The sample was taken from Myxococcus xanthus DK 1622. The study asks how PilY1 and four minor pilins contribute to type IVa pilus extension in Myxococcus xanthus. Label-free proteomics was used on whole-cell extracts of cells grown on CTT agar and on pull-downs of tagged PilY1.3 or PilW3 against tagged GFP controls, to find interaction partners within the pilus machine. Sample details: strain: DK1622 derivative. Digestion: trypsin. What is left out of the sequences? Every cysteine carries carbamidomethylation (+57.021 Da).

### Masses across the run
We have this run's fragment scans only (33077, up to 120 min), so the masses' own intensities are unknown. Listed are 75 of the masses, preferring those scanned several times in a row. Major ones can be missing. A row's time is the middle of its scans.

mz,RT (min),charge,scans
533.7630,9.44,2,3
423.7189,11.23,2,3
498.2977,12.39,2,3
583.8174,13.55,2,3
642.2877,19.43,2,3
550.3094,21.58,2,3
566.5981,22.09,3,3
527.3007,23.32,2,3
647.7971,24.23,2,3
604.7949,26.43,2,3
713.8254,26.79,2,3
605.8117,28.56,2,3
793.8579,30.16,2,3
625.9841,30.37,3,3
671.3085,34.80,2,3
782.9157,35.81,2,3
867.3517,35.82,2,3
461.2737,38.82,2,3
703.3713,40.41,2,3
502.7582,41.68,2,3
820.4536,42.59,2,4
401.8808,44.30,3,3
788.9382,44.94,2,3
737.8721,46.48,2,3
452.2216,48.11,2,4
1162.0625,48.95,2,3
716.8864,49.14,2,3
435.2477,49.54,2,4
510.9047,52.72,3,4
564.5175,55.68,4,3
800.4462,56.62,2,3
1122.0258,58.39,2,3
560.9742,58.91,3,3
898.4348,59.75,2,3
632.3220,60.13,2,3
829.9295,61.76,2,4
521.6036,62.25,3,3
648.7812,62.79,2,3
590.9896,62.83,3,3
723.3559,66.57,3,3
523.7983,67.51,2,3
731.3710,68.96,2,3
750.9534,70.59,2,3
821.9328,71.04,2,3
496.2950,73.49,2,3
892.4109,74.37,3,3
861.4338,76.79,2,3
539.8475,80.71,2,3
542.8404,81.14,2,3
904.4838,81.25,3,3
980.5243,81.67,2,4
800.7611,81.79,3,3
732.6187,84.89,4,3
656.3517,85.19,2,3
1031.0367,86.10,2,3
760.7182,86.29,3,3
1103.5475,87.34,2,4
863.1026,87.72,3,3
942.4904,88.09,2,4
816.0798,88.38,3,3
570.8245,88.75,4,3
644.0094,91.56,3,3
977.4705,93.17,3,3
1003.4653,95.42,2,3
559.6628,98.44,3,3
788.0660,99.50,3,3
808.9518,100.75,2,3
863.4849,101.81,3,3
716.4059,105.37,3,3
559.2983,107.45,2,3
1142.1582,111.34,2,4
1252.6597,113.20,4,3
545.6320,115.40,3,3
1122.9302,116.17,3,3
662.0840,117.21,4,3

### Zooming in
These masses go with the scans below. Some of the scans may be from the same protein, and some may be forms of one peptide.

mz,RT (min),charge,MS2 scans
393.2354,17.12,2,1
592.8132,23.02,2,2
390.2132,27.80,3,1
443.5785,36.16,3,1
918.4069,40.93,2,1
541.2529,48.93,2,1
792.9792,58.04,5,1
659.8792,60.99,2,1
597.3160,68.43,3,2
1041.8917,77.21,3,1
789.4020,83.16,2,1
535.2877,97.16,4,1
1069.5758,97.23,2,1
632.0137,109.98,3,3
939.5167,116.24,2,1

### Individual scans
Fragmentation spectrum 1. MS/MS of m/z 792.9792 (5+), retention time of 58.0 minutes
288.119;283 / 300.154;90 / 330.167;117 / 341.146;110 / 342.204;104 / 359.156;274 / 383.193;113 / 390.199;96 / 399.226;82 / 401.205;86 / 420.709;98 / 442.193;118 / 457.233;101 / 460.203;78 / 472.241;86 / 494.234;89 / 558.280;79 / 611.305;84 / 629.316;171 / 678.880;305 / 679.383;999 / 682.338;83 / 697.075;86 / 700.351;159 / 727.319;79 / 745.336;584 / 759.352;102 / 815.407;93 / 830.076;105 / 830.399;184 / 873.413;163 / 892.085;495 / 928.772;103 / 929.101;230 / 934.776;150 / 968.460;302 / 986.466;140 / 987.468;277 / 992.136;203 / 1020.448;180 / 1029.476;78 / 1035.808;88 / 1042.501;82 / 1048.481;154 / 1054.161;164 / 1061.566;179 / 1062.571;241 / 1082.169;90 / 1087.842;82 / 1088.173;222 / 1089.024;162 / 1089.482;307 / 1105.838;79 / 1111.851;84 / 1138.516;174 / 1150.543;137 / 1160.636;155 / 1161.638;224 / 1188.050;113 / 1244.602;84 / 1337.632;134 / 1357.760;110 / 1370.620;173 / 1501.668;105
Matched peaks:
288.119: int DTA
300.154: int GEI
330.167: int IDT
342.204: b3
359.156: int DTAA
390.199: y3
399.226: int GEIV
401.205: int IDTA
457.233: b4
558.280: b5
611.305: b6-H2O
629.316: b6
682.338: b7-H2O
700.351: b7
727.319: y6-H2O
745.336: y6
759.352: y19 3+
830.076: y21 3+
892.085: y23 3+
934.776: y24 3+
968.460: y25 3+
987.468: b10
992.136: b28 3+
1020.448: y17 2+
1054.161: y28 3+
1087.842: y29 3+
1088.173: y29 3+ iso1
1138.516: y19 2+
1150.543: y9
1188.050: y20 2+
1244.602: y21 2+
1337.632: y23 2+
1370.620: y11
1501.668: y12
Peptide: VEIDTAATGEATQGEIVVHGHNVMMGYYNKPEENEK
Chance of being right: 0.90
From: Long-chain-fatty-acid--CoA ligase (MXAN_2536, Q1D9B8)

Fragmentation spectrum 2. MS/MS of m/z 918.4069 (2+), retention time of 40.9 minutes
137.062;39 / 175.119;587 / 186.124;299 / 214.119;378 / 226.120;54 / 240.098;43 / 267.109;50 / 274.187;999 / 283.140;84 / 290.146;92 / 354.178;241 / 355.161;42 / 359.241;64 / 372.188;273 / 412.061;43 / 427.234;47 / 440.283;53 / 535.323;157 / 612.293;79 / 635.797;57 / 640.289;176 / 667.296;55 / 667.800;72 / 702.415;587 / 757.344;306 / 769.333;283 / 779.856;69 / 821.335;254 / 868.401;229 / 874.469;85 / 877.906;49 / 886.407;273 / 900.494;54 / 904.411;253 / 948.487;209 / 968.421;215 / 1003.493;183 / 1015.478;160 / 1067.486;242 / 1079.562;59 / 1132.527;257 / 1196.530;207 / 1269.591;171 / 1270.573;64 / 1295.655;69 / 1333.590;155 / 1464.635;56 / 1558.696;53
Matched peaks:
175.119: y1
186.124: a2
214.119: b2
267.109: int HE
283.140: b3-H2O
290.146: y2
354.178: b4-H2O
355.161: b4-NH3
372.188: b4
612.293: a6
640.289: b6
667.296: y11 2+
667.800: y11 2+ iso1
769.333: b7
821.335: y7
868.401: b8
886.407: p-CH4SO 2+
968.421: y8
1003.493: y9-CH4SO
1015.478: b9
1067.486: y9
1132.527: y10-CH4SO
1196.530: y10
1269.591: y11-CH4SO
1333.590: y11
1464.635: y12
1558.696: y14-CH4SO
Peptide: NVSAMHEVFPM[Oxidation]GTEDR
Chance of being right: 0.99
From: Long-chain-fatty-acid--CoA ligase (MXAN_2536, Q1D9B8)

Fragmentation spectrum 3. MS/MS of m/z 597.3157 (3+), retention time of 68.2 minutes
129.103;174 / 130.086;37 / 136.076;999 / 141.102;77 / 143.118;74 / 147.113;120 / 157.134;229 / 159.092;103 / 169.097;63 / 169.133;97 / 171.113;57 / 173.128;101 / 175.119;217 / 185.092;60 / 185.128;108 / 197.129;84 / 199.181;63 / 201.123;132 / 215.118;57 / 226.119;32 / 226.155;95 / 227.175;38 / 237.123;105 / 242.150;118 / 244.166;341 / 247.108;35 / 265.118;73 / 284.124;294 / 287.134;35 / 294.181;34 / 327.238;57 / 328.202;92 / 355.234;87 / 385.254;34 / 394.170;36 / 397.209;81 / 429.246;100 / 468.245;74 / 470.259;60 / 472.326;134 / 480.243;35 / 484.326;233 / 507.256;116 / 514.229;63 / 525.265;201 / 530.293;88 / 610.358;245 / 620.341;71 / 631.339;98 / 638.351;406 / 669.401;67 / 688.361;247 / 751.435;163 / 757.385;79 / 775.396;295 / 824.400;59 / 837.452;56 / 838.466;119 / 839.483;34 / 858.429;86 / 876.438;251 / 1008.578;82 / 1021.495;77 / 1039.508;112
Matched peaks:
129.103: y1-H2O
130.086: y1-NH3
136.076: Y immonium
141.102: a2
143.118: int GL-CO
147.113: y1
157.134: int LA-CO
169.097: b2
171.113: int GL
185.128: int LA
199.181: int LI-CO
226.119: int QP
226.155: y2-H2O
227.175: int LI
237.123: int YT-CO
242.150: int LAG
244.166: y2
247.108: int YT-H2O
265.118: int YT
284.124: b3
287.134: int TGQ
355.234: int LAGL
397.209: b4
429.246: y4
468.245: b5
507.256: b6-H2O
525.265: b6
530.293: y5
610.358: a7
620.341: b7-H2O
631.339: y6
638.351: b7
688.361: y7
751.435: b8
757.385: y8-H2O
775.396: y8
858.429: y9-H2O
876.438: y9
1021.495: y10-H2O
1039.508: y10
Peptide: PADLAGLIYTSGTTGQPK
Chance of being right: 0.99
From: Long-chain-fatty-acid--CoA ligase (MXAN_2536, Q1D9B8)

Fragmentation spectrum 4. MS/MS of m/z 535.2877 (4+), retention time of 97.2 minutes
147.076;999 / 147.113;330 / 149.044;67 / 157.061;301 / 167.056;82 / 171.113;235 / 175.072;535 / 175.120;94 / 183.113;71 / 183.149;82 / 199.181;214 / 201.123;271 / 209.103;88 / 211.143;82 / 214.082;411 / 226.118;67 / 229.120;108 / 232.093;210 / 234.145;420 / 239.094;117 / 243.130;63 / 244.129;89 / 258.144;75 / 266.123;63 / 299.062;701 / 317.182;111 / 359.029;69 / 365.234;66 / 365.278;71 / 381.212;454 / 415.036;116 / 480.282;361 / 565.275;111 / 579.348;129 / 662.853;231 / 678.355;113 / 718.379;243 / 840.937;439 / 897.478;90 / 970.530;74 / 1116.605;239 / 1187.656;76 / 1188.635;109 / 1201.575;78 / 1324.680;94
Matched peaks:
147.076: a2
147.113: y1
157.061: b2-H2O
171.113: int GL
175.072: b2
201.123: int LD-CO
209.103: int HA
214.082: b3-H2O
229.120: int LD
232.093: b3
234.145: y2
244.129: int DK
258.144: int SGL
266.123: int QH
381.212: y3
480.282: y4
579.348: y5
662.853: y11 2+
718.379: y12-NH3 2+
840.937: y14 2+
897.478: y15 2+
1116.605: y9
1187.656: y10
1324.680: y11
Peptide: SSGLLDLQHAFFDKVVFSK
Chance of being right: 0.99
From: Long-chain-fatty-acid--CoA ligase (MXAN_2536, Q1D9B8)

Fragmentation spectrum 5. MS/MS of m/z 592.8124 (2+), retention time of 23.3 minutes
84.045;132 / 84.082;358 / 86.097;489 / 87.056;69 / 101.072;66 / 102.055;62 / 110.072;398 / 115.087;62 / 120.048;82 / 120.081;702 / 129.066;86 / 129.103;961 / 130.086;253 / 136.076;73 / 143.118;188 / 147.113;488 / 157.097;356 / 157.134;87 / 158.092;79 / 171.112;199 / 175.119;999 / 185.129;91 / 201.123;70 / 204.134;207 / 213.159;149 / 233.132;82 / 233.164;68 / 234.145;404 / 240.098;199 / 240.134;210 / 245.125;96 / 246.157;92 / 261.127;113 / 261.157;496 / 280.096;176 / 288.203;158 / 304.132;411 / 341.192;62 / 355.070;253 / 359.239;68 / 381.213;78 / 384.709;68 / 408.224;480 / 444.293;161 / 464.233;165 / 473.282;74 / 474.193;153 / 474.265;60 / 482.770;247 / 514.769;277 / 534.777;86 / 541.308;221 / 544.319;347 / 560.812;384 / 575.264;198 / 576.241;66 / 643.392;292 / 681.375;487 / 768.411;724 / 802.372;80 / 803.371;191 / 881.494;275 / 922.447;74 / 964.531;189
Matched peaks:
86.097: L/I immonium
87.056: N immonium
110.072: H immonium
129.103: a2
157.097: b2
157.134: int IA-CO
158.092: y1-NH3
175.119: y1
185.129: int IA
201.123: int LS
233.132: int M[Oxidation]L-CO
240.134: b3-CH4SO
246.157: y2
261.127: int M[Oxidation]L
304.132: b3
341.192: y6 2+
359.239: y3
384.709: y7 2+
473.282: y4
482.770: y9-CH4SO 2+
514.769: y9 2+
544.319: y5
560.812: p-CH4SO 2+
681.375: y6
768.411: y7
881.494: y8
922.447: b9-NH3
964.531: y9-CH4SO
Peptide: GVM[Oxidation]LSHANIAR
Chance of being right: 0.99
From: Long-chain-fatty-acid--CoA ligase (MXAN_2536, Q1D9B8)

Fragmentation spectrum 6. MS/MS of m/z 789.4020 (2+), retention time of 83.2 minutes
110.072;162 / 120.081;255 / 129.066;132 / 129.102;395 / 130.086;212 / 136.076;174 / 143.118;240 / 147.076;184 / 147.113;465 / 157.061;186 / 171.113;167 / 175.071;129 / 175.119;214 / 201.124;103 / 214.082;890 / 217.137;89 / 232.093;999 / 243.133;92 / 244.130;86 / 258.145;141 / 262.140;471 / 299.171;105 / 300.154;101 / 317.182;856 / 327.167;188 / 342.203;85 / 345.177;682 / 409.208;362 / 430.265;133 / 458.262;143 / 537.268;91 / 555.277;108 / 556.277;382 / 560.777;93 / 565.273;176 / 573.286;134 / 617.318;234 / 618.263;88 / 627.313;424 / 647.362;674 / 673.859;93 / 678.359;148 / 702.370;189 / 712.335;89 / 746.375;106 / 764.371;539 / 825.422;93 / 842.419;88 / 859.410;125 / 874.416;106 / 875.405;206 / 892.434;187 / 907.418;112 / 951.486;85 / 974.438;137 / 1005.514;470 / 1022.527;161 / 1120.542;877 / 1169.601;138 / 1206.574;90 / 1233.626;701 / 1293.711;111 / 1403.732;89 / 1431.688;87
Relative to scan 4, the neutral mass is about 560.33 Da lighter. Recurring here: that scan's b2, b3 and y1. Moved by the same mass, divided by the ion's charge: that scan's y9 to 556.277 (y4 here), y10 to 627.313 (y5 here), y14 2+ to 560.777 (y9 2+ here), y15 2+ to 617.318 (y10 2+ here).
Matched peaks:
110.072: H immonium
120.081: F immonium
129.102: y1-H2O
130.086: y1-NH3
143.118: int GL-CO
147.076: a2
147.113: y1
157.061: b2-H2O
171.113: int GL
175.071: b2
214.082: b3-H2O
232.093: b3
244.130: y2-H2O
258.145: int SGL
262.140: y2
317.182: a4
327.167: b4-H2O
342.203: int LLD
345.177: b4
409.208: y3
430.265: a5
458.262: b5
555.277: b6-H2O
556.277: y4
560.777: y9 2+
573.286: b6
617.318: y10 2+
627.313: y5
673.859: y11 2+
702.370: y12 2+
764.371: y6
874.416: y7-H2O
875.405: y7-NH3
892.434: y7
951.486: b9
1005.514: y8
1022.527: b10
1120.542: y9
1169.601: b11
1233.626: y10
1403.732: y12
1431.688: b13
Peptide: SSGLLDLQHAFFDK
Chance of being right: 0.99
From: Long-chain-fatty-acid--CoA ligase (MXAN_2536, Q1D9B8)

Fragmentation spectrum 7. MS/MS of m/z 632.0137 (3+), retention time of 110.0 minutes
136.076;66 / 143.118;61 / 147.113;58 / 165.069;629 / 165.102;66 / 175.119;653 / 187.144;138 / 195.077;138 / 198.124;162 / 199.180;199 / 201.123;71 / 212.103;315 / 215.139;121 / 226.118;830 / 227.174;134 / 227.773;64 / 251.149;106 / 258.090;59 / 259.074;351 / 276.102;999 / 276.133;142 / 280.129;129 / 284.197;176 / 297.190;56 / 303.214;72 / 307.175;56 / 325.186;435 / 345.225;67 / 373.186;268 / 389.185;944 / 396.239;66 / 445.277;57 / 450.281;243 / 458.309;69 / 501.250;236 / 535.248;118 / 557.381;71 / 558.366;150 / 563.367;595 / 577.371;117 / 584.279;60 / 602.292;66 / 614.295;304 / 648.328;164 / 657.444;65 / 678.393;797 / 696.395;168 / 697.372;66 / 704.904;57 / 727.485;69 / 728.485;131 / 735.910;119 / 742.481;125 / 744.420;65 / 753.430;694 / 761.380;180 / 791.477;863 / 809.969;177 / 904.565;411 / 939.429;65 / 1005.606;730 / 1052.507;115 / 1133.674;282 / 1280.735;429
Matched peaks:
175.119: y1
187.144: int TL-CO
198.124: int PQ-CO
199.180: int LI-CO
212.103: b2-CH4SO
215.139: int TL
226.118: int PQ
227.174: int LI
258.090: b2-H2O
259.074: b2-NH3
276.102: b2
276.133: int QF
303.214: y2
325.186: b3-CH4SO
373.186: int PQF
389.185: b3
396.239: y6 2+
450.281: y3
563.367: y4
602.292: int PQFQT
614.295: b5
678.393: y5
696.395: y11-NH3 2+
704.904: y11 2+
744.420: y12-H2O 2+
753.430: y12 2+
791.477: y6
809.969: y13 2+
904.565: y7
1005.606: y8
1133.674: y9
1280.735: y10
Peptide: M[Oxidation]QLPQFQTLIDIFKR
Chance of being right: 0.99
From: Long-chain-fatty-acid--CoA ligase (MXAN_2536, Q1D9B8)
Further peaks fit a co-eluting peptide: TALHEEAGELLAVVLAVR (3+, m/z 631.03): y3 345.225, y4 458.309, y5 557.381, y7 727.485

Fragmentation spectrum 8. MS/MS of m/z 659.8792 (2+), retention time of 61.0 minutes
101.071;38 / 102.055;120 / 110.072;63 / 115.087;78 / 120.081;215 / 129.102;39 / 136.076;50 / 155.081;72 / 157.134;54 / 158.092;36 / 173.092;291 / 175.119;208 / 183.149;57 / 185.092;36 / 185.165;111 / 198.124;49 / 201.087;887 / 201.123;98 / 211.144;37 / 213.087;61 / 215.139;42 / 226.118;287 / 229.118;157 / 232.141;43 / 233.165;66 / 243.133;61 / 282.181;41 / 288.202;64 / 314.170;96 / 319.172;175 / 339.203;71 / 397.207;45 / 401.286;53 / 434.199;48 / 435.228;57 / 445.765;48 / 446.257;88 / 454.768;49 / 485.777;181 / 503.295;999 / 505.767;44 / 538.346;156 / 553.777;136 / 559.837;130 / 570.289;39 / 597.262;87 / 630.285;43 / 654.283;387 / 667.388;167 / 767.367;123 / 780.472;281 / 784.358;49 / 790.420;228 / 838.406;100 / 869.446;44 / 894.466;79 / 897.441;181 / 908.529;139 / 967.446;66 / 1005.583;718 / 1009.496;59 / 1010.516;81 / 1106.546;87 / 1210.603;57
Matched peaks:
101.071: Q immonium
102.055: E immonium
110.072: H immonium
158.092: y1-NH3
173.092: a2
175.119: y1
183.149: int LP-CO
198.124: int PQ-CO
201.087: b2
211.144: int LP
215.139: int EL-CO
226.118: int PQ
243.133: int EL
288.202: y2
314.170: b3
339.203: int LPQ
401.286: y3
445.765: y7-H2O 2+
446.257: y7-NH3 2+
454.768: y7 2+
503.295: y8 2+
538.346: y4
559.837: y9 2+
667.388: y5
780.472: y6
908.529: y7
1005.583: y8
Peptide: AELPQLEHIIR
Chance of being right: 0.99
From: Long-chain-fatty-acid--CoA ligase (MXAN_2536, Q1D9B8)

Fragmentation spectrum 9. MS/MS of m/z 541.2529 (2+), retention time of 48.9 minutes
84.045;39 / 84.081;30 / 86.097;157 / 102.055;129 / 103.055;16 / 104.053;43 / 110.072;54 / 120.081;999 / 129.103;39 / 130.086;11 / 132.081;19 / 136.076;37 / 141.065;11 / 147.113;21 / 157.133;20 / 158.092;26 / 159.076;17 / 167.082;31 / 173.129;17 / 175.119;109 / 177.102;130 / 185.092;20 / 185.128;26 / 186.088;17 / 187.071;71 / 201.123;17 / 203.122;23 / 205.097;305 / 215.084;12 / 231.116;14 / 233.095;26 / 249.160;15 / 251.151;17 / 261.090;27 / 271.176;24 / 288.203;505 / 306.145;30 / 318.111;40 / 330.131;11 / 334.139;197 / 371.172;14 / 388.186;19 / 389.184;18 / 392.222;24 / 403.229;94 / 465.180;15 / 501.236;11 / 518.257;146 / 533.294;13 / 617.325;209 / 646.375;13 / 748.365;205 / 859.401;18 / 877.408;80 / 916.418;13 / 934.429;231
Matched peaks:
84.045: E-H2O immonium
86.097: L/I immonium
102.055: E immonium
104.053: M immonium
120.081: F immonium
158.092: y1-NH3
159.076: int GE-CO
175.119: y1
177.102: a2
187.071: int GE
203.122: int MV-CO
205.097: b2
231.116: int MV
233.095: int EM-CO
261.090: int EM
271.176: y2-NH3
288.203: y2
306.145: a3
318.111: int GEM
330.131: int VDD
334.139: b3
403.229: y3
465.180: b4
518.257: y4
617.325: y5
748.365: y6
859.401: y7-H2O
877.408: y7
916.418: y8-H2O
934.429: y8
Peptide: FGEMVDDLR
Chance of being right: 0.99
From: Long-chain-fatty-acid--CoA ligase (MXAN_2536, Q1D9B8)

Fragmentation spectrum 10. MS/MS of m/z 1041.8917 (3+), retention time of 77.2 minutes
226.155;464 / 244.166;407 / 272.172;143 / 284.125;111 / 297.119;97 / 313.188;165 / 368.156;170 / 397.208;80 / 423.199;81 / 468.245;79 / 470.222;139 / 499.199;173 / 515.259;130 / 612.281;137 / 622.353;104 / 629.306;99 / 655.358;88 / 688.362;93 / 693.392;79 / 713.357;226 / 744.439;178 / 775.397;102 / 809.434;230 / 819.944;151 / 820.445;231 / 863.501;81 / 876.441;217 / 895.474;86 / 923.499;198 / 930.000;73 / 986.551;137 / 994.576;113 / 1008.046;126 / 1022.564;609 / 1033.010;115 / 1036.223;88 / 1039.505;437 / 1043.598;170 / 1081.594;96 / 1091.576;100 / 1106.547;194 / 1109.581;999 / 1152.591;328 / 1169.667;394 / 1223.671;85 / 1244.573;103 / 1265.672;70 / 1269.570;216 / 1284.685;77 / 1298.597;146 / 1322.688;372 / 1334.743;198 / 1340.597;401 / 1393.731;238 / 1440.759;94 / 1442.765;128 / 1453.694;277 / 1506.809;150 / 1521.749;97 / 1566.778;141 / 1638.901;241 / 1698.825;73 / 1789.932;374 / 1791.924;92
Against scan 3, this peptide measures about 1333.73 Da heavier. The peaks in common include that scan's y2, y7, y8, y9 and y10.
Matched peaks:
226.155: y2-H2O
244.166: y2
284.125: int PAD
313.188: int SPK
397.208: int TPTP
468.245: int PADLA
515.259: b5
622.353: int PKPADL
688.362: y7
713.357: b7
775.397: y8
809.434: b16 2+
876.441: y9
895.474: y18 2+
923.499: b9
930.000: b19 2+
986.551: b20 2+
1008.046: y20 2+
1022.564: b10
1036.223: p-NH3 3+
1039.505: y10
1091.576: b11-H2O
1152.591: y11
1265.672: y12
1322.688: y13
1334.743: b13
1393.731: y14
1440.759: b29 2+
1506.809: y15
1789.932: y18
Peptide: RGAETPTPLVSPKPADLAGLIYTSGTTGQPK
Chance of being right: 0.99
From: Long-chain-fatty-acid--CoA ligase (MXAN_2536, Q1D9B8)

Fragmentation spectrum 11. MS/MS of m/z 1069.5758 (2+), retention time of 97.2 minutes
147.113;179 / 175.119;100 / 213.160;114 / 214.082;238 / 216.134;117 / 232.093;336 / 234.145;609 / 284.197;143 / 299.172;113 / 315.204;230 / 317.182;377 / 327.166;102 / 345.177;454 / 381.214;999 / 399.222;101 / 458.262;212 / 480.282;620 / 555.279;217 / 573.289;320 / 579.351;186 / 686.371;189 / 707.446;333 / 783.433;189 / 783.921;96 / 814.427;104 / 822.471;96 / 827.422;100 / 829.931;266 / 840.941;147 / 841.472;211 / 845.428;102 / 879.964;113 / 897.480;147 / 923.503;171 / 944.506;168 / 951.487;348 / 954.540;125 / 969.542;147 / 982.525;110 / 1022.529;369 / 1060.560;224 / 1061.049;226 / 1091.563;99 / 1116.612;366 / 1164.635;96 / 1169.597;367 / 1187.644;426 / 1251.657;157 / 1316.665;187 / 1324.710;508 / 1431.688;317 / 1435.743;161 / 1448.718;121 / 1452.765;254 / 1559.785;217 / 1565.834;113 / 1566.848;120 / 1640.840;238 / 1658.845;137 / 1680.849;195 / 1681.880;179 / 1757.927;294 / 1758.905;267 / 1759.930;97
Same neutral mass as scan 4, at another charge and at about the same time. Shared peaks include scan 4's y2, y3, y4, y5, y9, y10, y14 2+ and y15 2+.
Matched peaks:
147.113: y1
214.082: b3-H2O
216.134: y2-H2O
232.093: b3
234.145: y2
284.197: int GLL
317.182: a4
327.166: b4-H2O
345.177: b4
381.214: y3
399.222: int GLLD
458.262: b5
480.282: y4
555.279: b6-H2O
573.289: b6
579.351: y5
686.371: b7
707.446: y6
783.433: y13 2+
814.427: b8
822.471: y7
829.931: b15 2+
840.941: y14 2+
897.480: y15 2+
951.487: b9
969.542: y8
982.525: y17 2+
1022.529: b10
1060.560: p-H2O 2+
1061.049: p-NH3 2+
1116.612: y9
1169.597: b11
1187.644: y10
1316.665: b12
1324.710: y11
1431.688: b13
1435.743: y12-NH3
1452.765: y12
1559.785: b14
1565.834: y13
1566.848: y13 iso1
1640.840: b15-H2O
1658.845: b15
1757.927: b16
Peptide: SSGLLDLQHAFFDKVVFSK
Chance of being right: 0.90
From: Long-chain-fatty-acid--CoA ligase (MXAN_2536, Q1D9B8)

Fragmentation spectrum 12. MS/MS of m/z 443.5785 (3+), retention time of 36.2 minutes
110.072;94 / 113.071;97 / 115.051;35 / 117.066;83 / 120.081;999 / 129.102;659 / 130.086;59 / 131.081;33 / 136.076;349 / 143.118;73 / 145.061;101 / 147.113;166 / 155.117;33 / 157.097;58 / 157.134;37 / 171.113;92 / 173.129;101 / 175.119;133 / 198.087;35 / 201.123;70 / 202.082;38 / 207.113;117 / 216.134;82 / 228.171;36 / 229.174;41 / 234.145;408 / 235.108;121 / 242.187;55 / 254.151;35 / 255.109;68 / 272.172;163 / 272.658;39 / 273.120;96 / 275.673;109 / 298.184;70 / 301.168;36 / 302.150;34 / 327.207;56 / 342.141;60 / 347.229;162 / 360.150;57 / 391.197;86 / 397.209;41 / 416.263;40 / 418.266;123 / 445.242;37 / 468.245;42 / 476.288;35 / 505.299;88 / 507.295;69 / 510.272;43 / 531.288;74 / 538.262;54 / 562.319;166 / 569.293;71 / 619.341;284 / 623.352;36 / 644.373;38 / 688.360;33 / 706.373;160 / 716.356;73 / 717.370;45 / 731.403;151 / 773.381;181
Matched peaks:
115.051: int GG
117.066: int SG-CO
120.081: F immonium
129.102: y1-H2O
130.086: y1-NH3
136.076: Y immonium
145.061: int SG
147.113: y1
201.123: y4-NH3 2+
202.082: int SGG
207.113: int YA-CO
216.134: y2-H2O
234.145: y2
235.108: int YA
242.187: b2
272.658: y6-H2O 2+
273.120: int GGSA
301.168: y7-H2O 2+
347.229: y3
418.266: y4
476.288: b4
505.299: y5
510.272: int KYAF
562.319: y6
619.341: y7
623.352: b5
688.360: y8-H2O
706.373: y8
Peptide: LKYAFSGGSAISK
Chance of being right: 0.99
From: Long-chain-fatty-acid--CoA ligase (MXAN_2536, Q1D9B8)
Further peaks fit a co-eluting peptide: LGFTAYSK (2+, m/z 443.74): b2 171.113, y3 397.209, y4 468.245, y5 569.293, y6 716.356, y7 773.381

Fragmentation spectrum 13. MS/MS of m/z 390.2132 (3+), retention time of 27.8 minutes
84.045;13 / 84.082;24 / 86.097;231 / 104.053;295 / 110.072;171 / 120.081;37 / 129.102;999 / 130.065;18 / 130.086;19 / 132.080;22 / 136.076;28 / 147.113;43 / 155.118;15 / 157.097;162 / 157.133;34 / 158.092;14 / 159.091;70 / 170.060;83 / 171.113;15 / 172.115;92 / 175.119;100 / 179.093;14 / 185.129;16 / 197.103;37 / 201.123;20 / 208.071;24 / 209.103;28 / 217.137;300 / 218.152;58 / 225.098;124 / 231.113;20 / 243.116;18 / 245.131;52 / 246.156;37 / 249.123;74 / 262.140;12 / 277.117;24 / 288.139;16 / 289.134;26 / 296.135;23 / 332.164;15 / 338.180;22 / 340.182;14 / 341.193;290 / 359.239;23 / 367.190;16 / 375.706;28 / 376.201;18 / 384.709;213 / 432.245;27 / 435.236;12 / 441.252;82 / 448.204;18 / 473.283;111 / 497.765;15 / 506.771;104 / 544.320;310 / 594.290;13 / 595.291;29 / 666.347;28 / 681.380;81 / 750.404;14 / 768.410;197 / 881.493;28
Relative to scan 5, this peptide measures about 15.99 Da lighter. Recurring here: that scan's y3, y4, y5, y6, y6 2+, y7, y7 2+ and y8. Moved by the same mass, divided by the ion's charge: that scan's b3 to 288.139, y9 2+ to 506.771.
Matched peaks:
86.097: L/I immonium
104.053: M immonium
110.072: H immonium
129.102: a2
157.097: b2
157.133: int IA-CO
158.092: y1-NH3
175.119: y1
185.129: int IA
197.103: int SH-CO
201.123: int LS
209.103: int HA
217.137: int ML-CO
225.098: int SH
245.131: int ML
246.156: y2
288.139: b3
296.135: int SHA
332.164: int MLS
338.180: int LSH
341.193: y6 2+
359.239: y3
375.706: y7-H2O 2+
384.709: y7 2+
432.245: y8-H2O 2+
441.252: y8 2+
473.283: y4
497.765: b10 2+
506.771: y9 2+
544.320: y5
681.380: y6
750.404: y7-H2O
768.410: y7
881.493: y8
Peptide: GVMLSHANIAR
Chance of being right: 0.99
From: Long-chain-fatty-acid--CoA ligase (MXAN_2536, Q1D9B8)

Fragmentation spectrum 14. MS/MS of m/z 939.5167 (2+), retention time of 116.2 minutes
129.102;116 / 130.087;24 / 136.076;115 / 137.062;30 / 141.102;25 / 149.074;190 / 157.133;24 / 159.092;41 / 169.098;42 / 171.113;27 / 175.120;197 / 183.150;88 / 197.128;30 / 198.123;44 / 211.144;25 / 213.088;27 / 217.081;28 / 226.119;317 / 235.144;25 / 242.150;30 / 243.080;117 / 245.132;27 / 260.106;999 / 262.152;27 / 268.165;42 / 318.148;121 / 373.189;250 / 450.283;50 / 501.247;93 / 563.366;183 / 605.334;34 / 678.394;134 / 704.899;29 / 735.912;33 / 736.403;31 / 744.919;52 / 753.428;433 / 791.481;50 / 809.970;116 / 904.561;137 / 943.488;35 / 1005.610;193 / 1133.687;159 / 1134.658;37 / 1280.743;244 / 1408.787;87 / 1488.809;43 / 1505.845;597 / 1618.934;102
Compared with scan 7, the neutral mass is about 16.00 Da lighter. The peaks in common include that scan's y5, y6, y7, y8, y10, y11 2+, y12 2+ and y13 2+. Shifted by that mass: that scan's b2 to 260.106, b3 to 373.189.
Matched peaks:
175.120: y1
183.150: int LP-CO
198.123: int PQ-CO
211.144: int LP
226.119: int PQ
242.150: int QL
243.080: b2-NH3
260.106: b2
373.189: b3
450.283: y3
501.247: int PQFQ
563.366: y4
678.394: y5
704.899: y11 2+
744.919: y12-NH3 2+
753.428: y12 2+
791.481: y6
809.970: y13 2+
904.561: y7
1005.610: y8
1280.743: y10
1408.787: y11
1488.809: y12-NH3
1505.845: y12
1618.934: y13
Peptide: MQLPQFQTLIDIFKR
Chance of being right: 0.99
From: Long-chain-fatty-acid--CoA ligase (MXAN_2536, Q1D9B8)

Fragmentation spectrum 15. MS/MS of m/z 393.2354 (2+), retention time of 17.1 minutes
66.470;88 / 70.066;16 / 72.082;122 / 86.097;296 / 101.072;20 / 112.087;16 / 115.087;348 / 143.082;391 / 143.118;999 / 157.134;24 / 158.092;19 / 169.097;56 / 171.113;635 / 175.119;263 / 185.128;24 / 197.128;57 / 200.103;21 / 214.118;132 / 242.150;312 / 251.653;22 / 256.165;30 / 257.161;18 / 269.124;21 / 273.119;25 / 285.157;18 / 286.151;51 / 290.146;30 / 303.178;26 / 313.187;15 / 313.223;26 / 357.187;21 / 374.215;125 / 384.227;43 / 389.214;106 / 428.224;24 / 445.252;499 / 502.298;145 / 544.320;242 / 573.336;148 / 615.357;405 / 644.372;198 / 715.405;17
Matched peaks:
72.082: V immonium
86.097: L/I immonium
101.072: Q immonium
112.087: R-NH3 immonium
143.118: a2
157.134: int LA-CO
158.092: y1-NH3
171.113: b2
175.119: y1
185.128: int LA
200.103: int AQ
242.150: b3
286.151: y2-NH3
303.178: y2
313.187: int AVAA
357.187: y3-NH3
374.215: y3
384.227: p-H2O 2+
428.224: y4-NH3
445.252: y4
544.320: y5
615.357: y6
Peptide: GLAVAAQR
Chance of being right: 0.99
From: Long-chain-fatty-acid--CoA ligase (MXAN_2536, Q1D9B8)
Further peaks fit a co-eluting peptide: AAAALVDR (2+, m/z 393.73): b2 143.082, b3 214.118, b4 285.157, y2 290.146, y3 389.214, y4 502.298, y5 573.336, y6 644.372, y7 715.405

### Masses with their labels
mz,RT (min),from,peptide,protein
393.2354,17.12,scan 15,GLAVAAQR,Long-chain-fatty-acid--CoA ligase (Q1D9B8)
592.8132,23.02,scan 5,GVM[Oxidation]LSHANIAR,Long-chain-fatty-acid--CoA ligase (Q1D9B8)
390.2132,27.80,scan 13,GVMLSHANIAR,Long-chain-fatty-acid--CoA ligase (Q1D9B8)
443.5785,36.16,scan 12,LKYAFSGGSAISK,Long-chain-fatty-acid--CoA ligase (Q1D9B8)
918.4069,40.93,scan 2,NVSAMHEVFPM[Oxidation]GTEDR,Long-chain-fatty-acid--CoA ligase (Q1D9B8)
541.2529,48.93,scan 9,FGEMVDDLR,Long-chain-fatty-acid--CoA ligase (Q1D9B8)
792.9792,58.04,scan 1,VEIDTAATGEATQGEIVVHGHNVMMGYYNKPEENEK,Long-chain-fatty-acid--CoA ligase (Q1D9B8)
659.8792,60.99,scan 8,AELPQLEHIIR,Long-chain-fatty-acid--CoA ligase (Q1D9B8)
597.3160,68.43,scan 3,PADLAGLIYTSGTTGQPK,Long-chain-fatty-acid--CoA ligase (Q1D9B8)
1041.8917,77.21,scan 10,RGAETPTPLVSPKPADLAGLIYTSGTTGQPK,Long-chain-fatty-acid--CoA ligase (Q1D9B8)
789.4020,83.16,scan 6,SSGLLDLQHAFFDK,Long-chain-fatty-acid--CoA ligase (Q1D9B8)
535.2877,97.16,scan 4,SSGLLDLQHAFFDKVVFSK,Long-chain-fatty-acid--CoA ligase (Q1D9B8)
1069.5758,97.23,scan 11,SSGLLDLQHAFFDKVVFSK,Long-chain-fatty-acid--CoA ligase (Q1D9B8)
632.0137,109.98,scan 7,M[Oxidation]QLPQFQTLIDIFKR,Long-chain-fatty-acid--CoA ligase (Q1D9B8)
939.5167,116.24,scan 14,MQLPQFQTLIDIFKR,Long-chain-fatty-acid--CoA ligase (Q1D9B8)

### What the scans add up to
- Scans 1, 2, 3, 4, 5, 6, 7, 8, 9, 10, 11, 12, 13, 14 and 15: 12 peptides of Long-chain-fatty-acid--CoA ligase (MXAN_2536, Q1D9B8). These scans cover residues 1-15, 42-50, 128-138, 155-212, 292-299, 308-326, 335-347 and 395-430 of its 604 residues.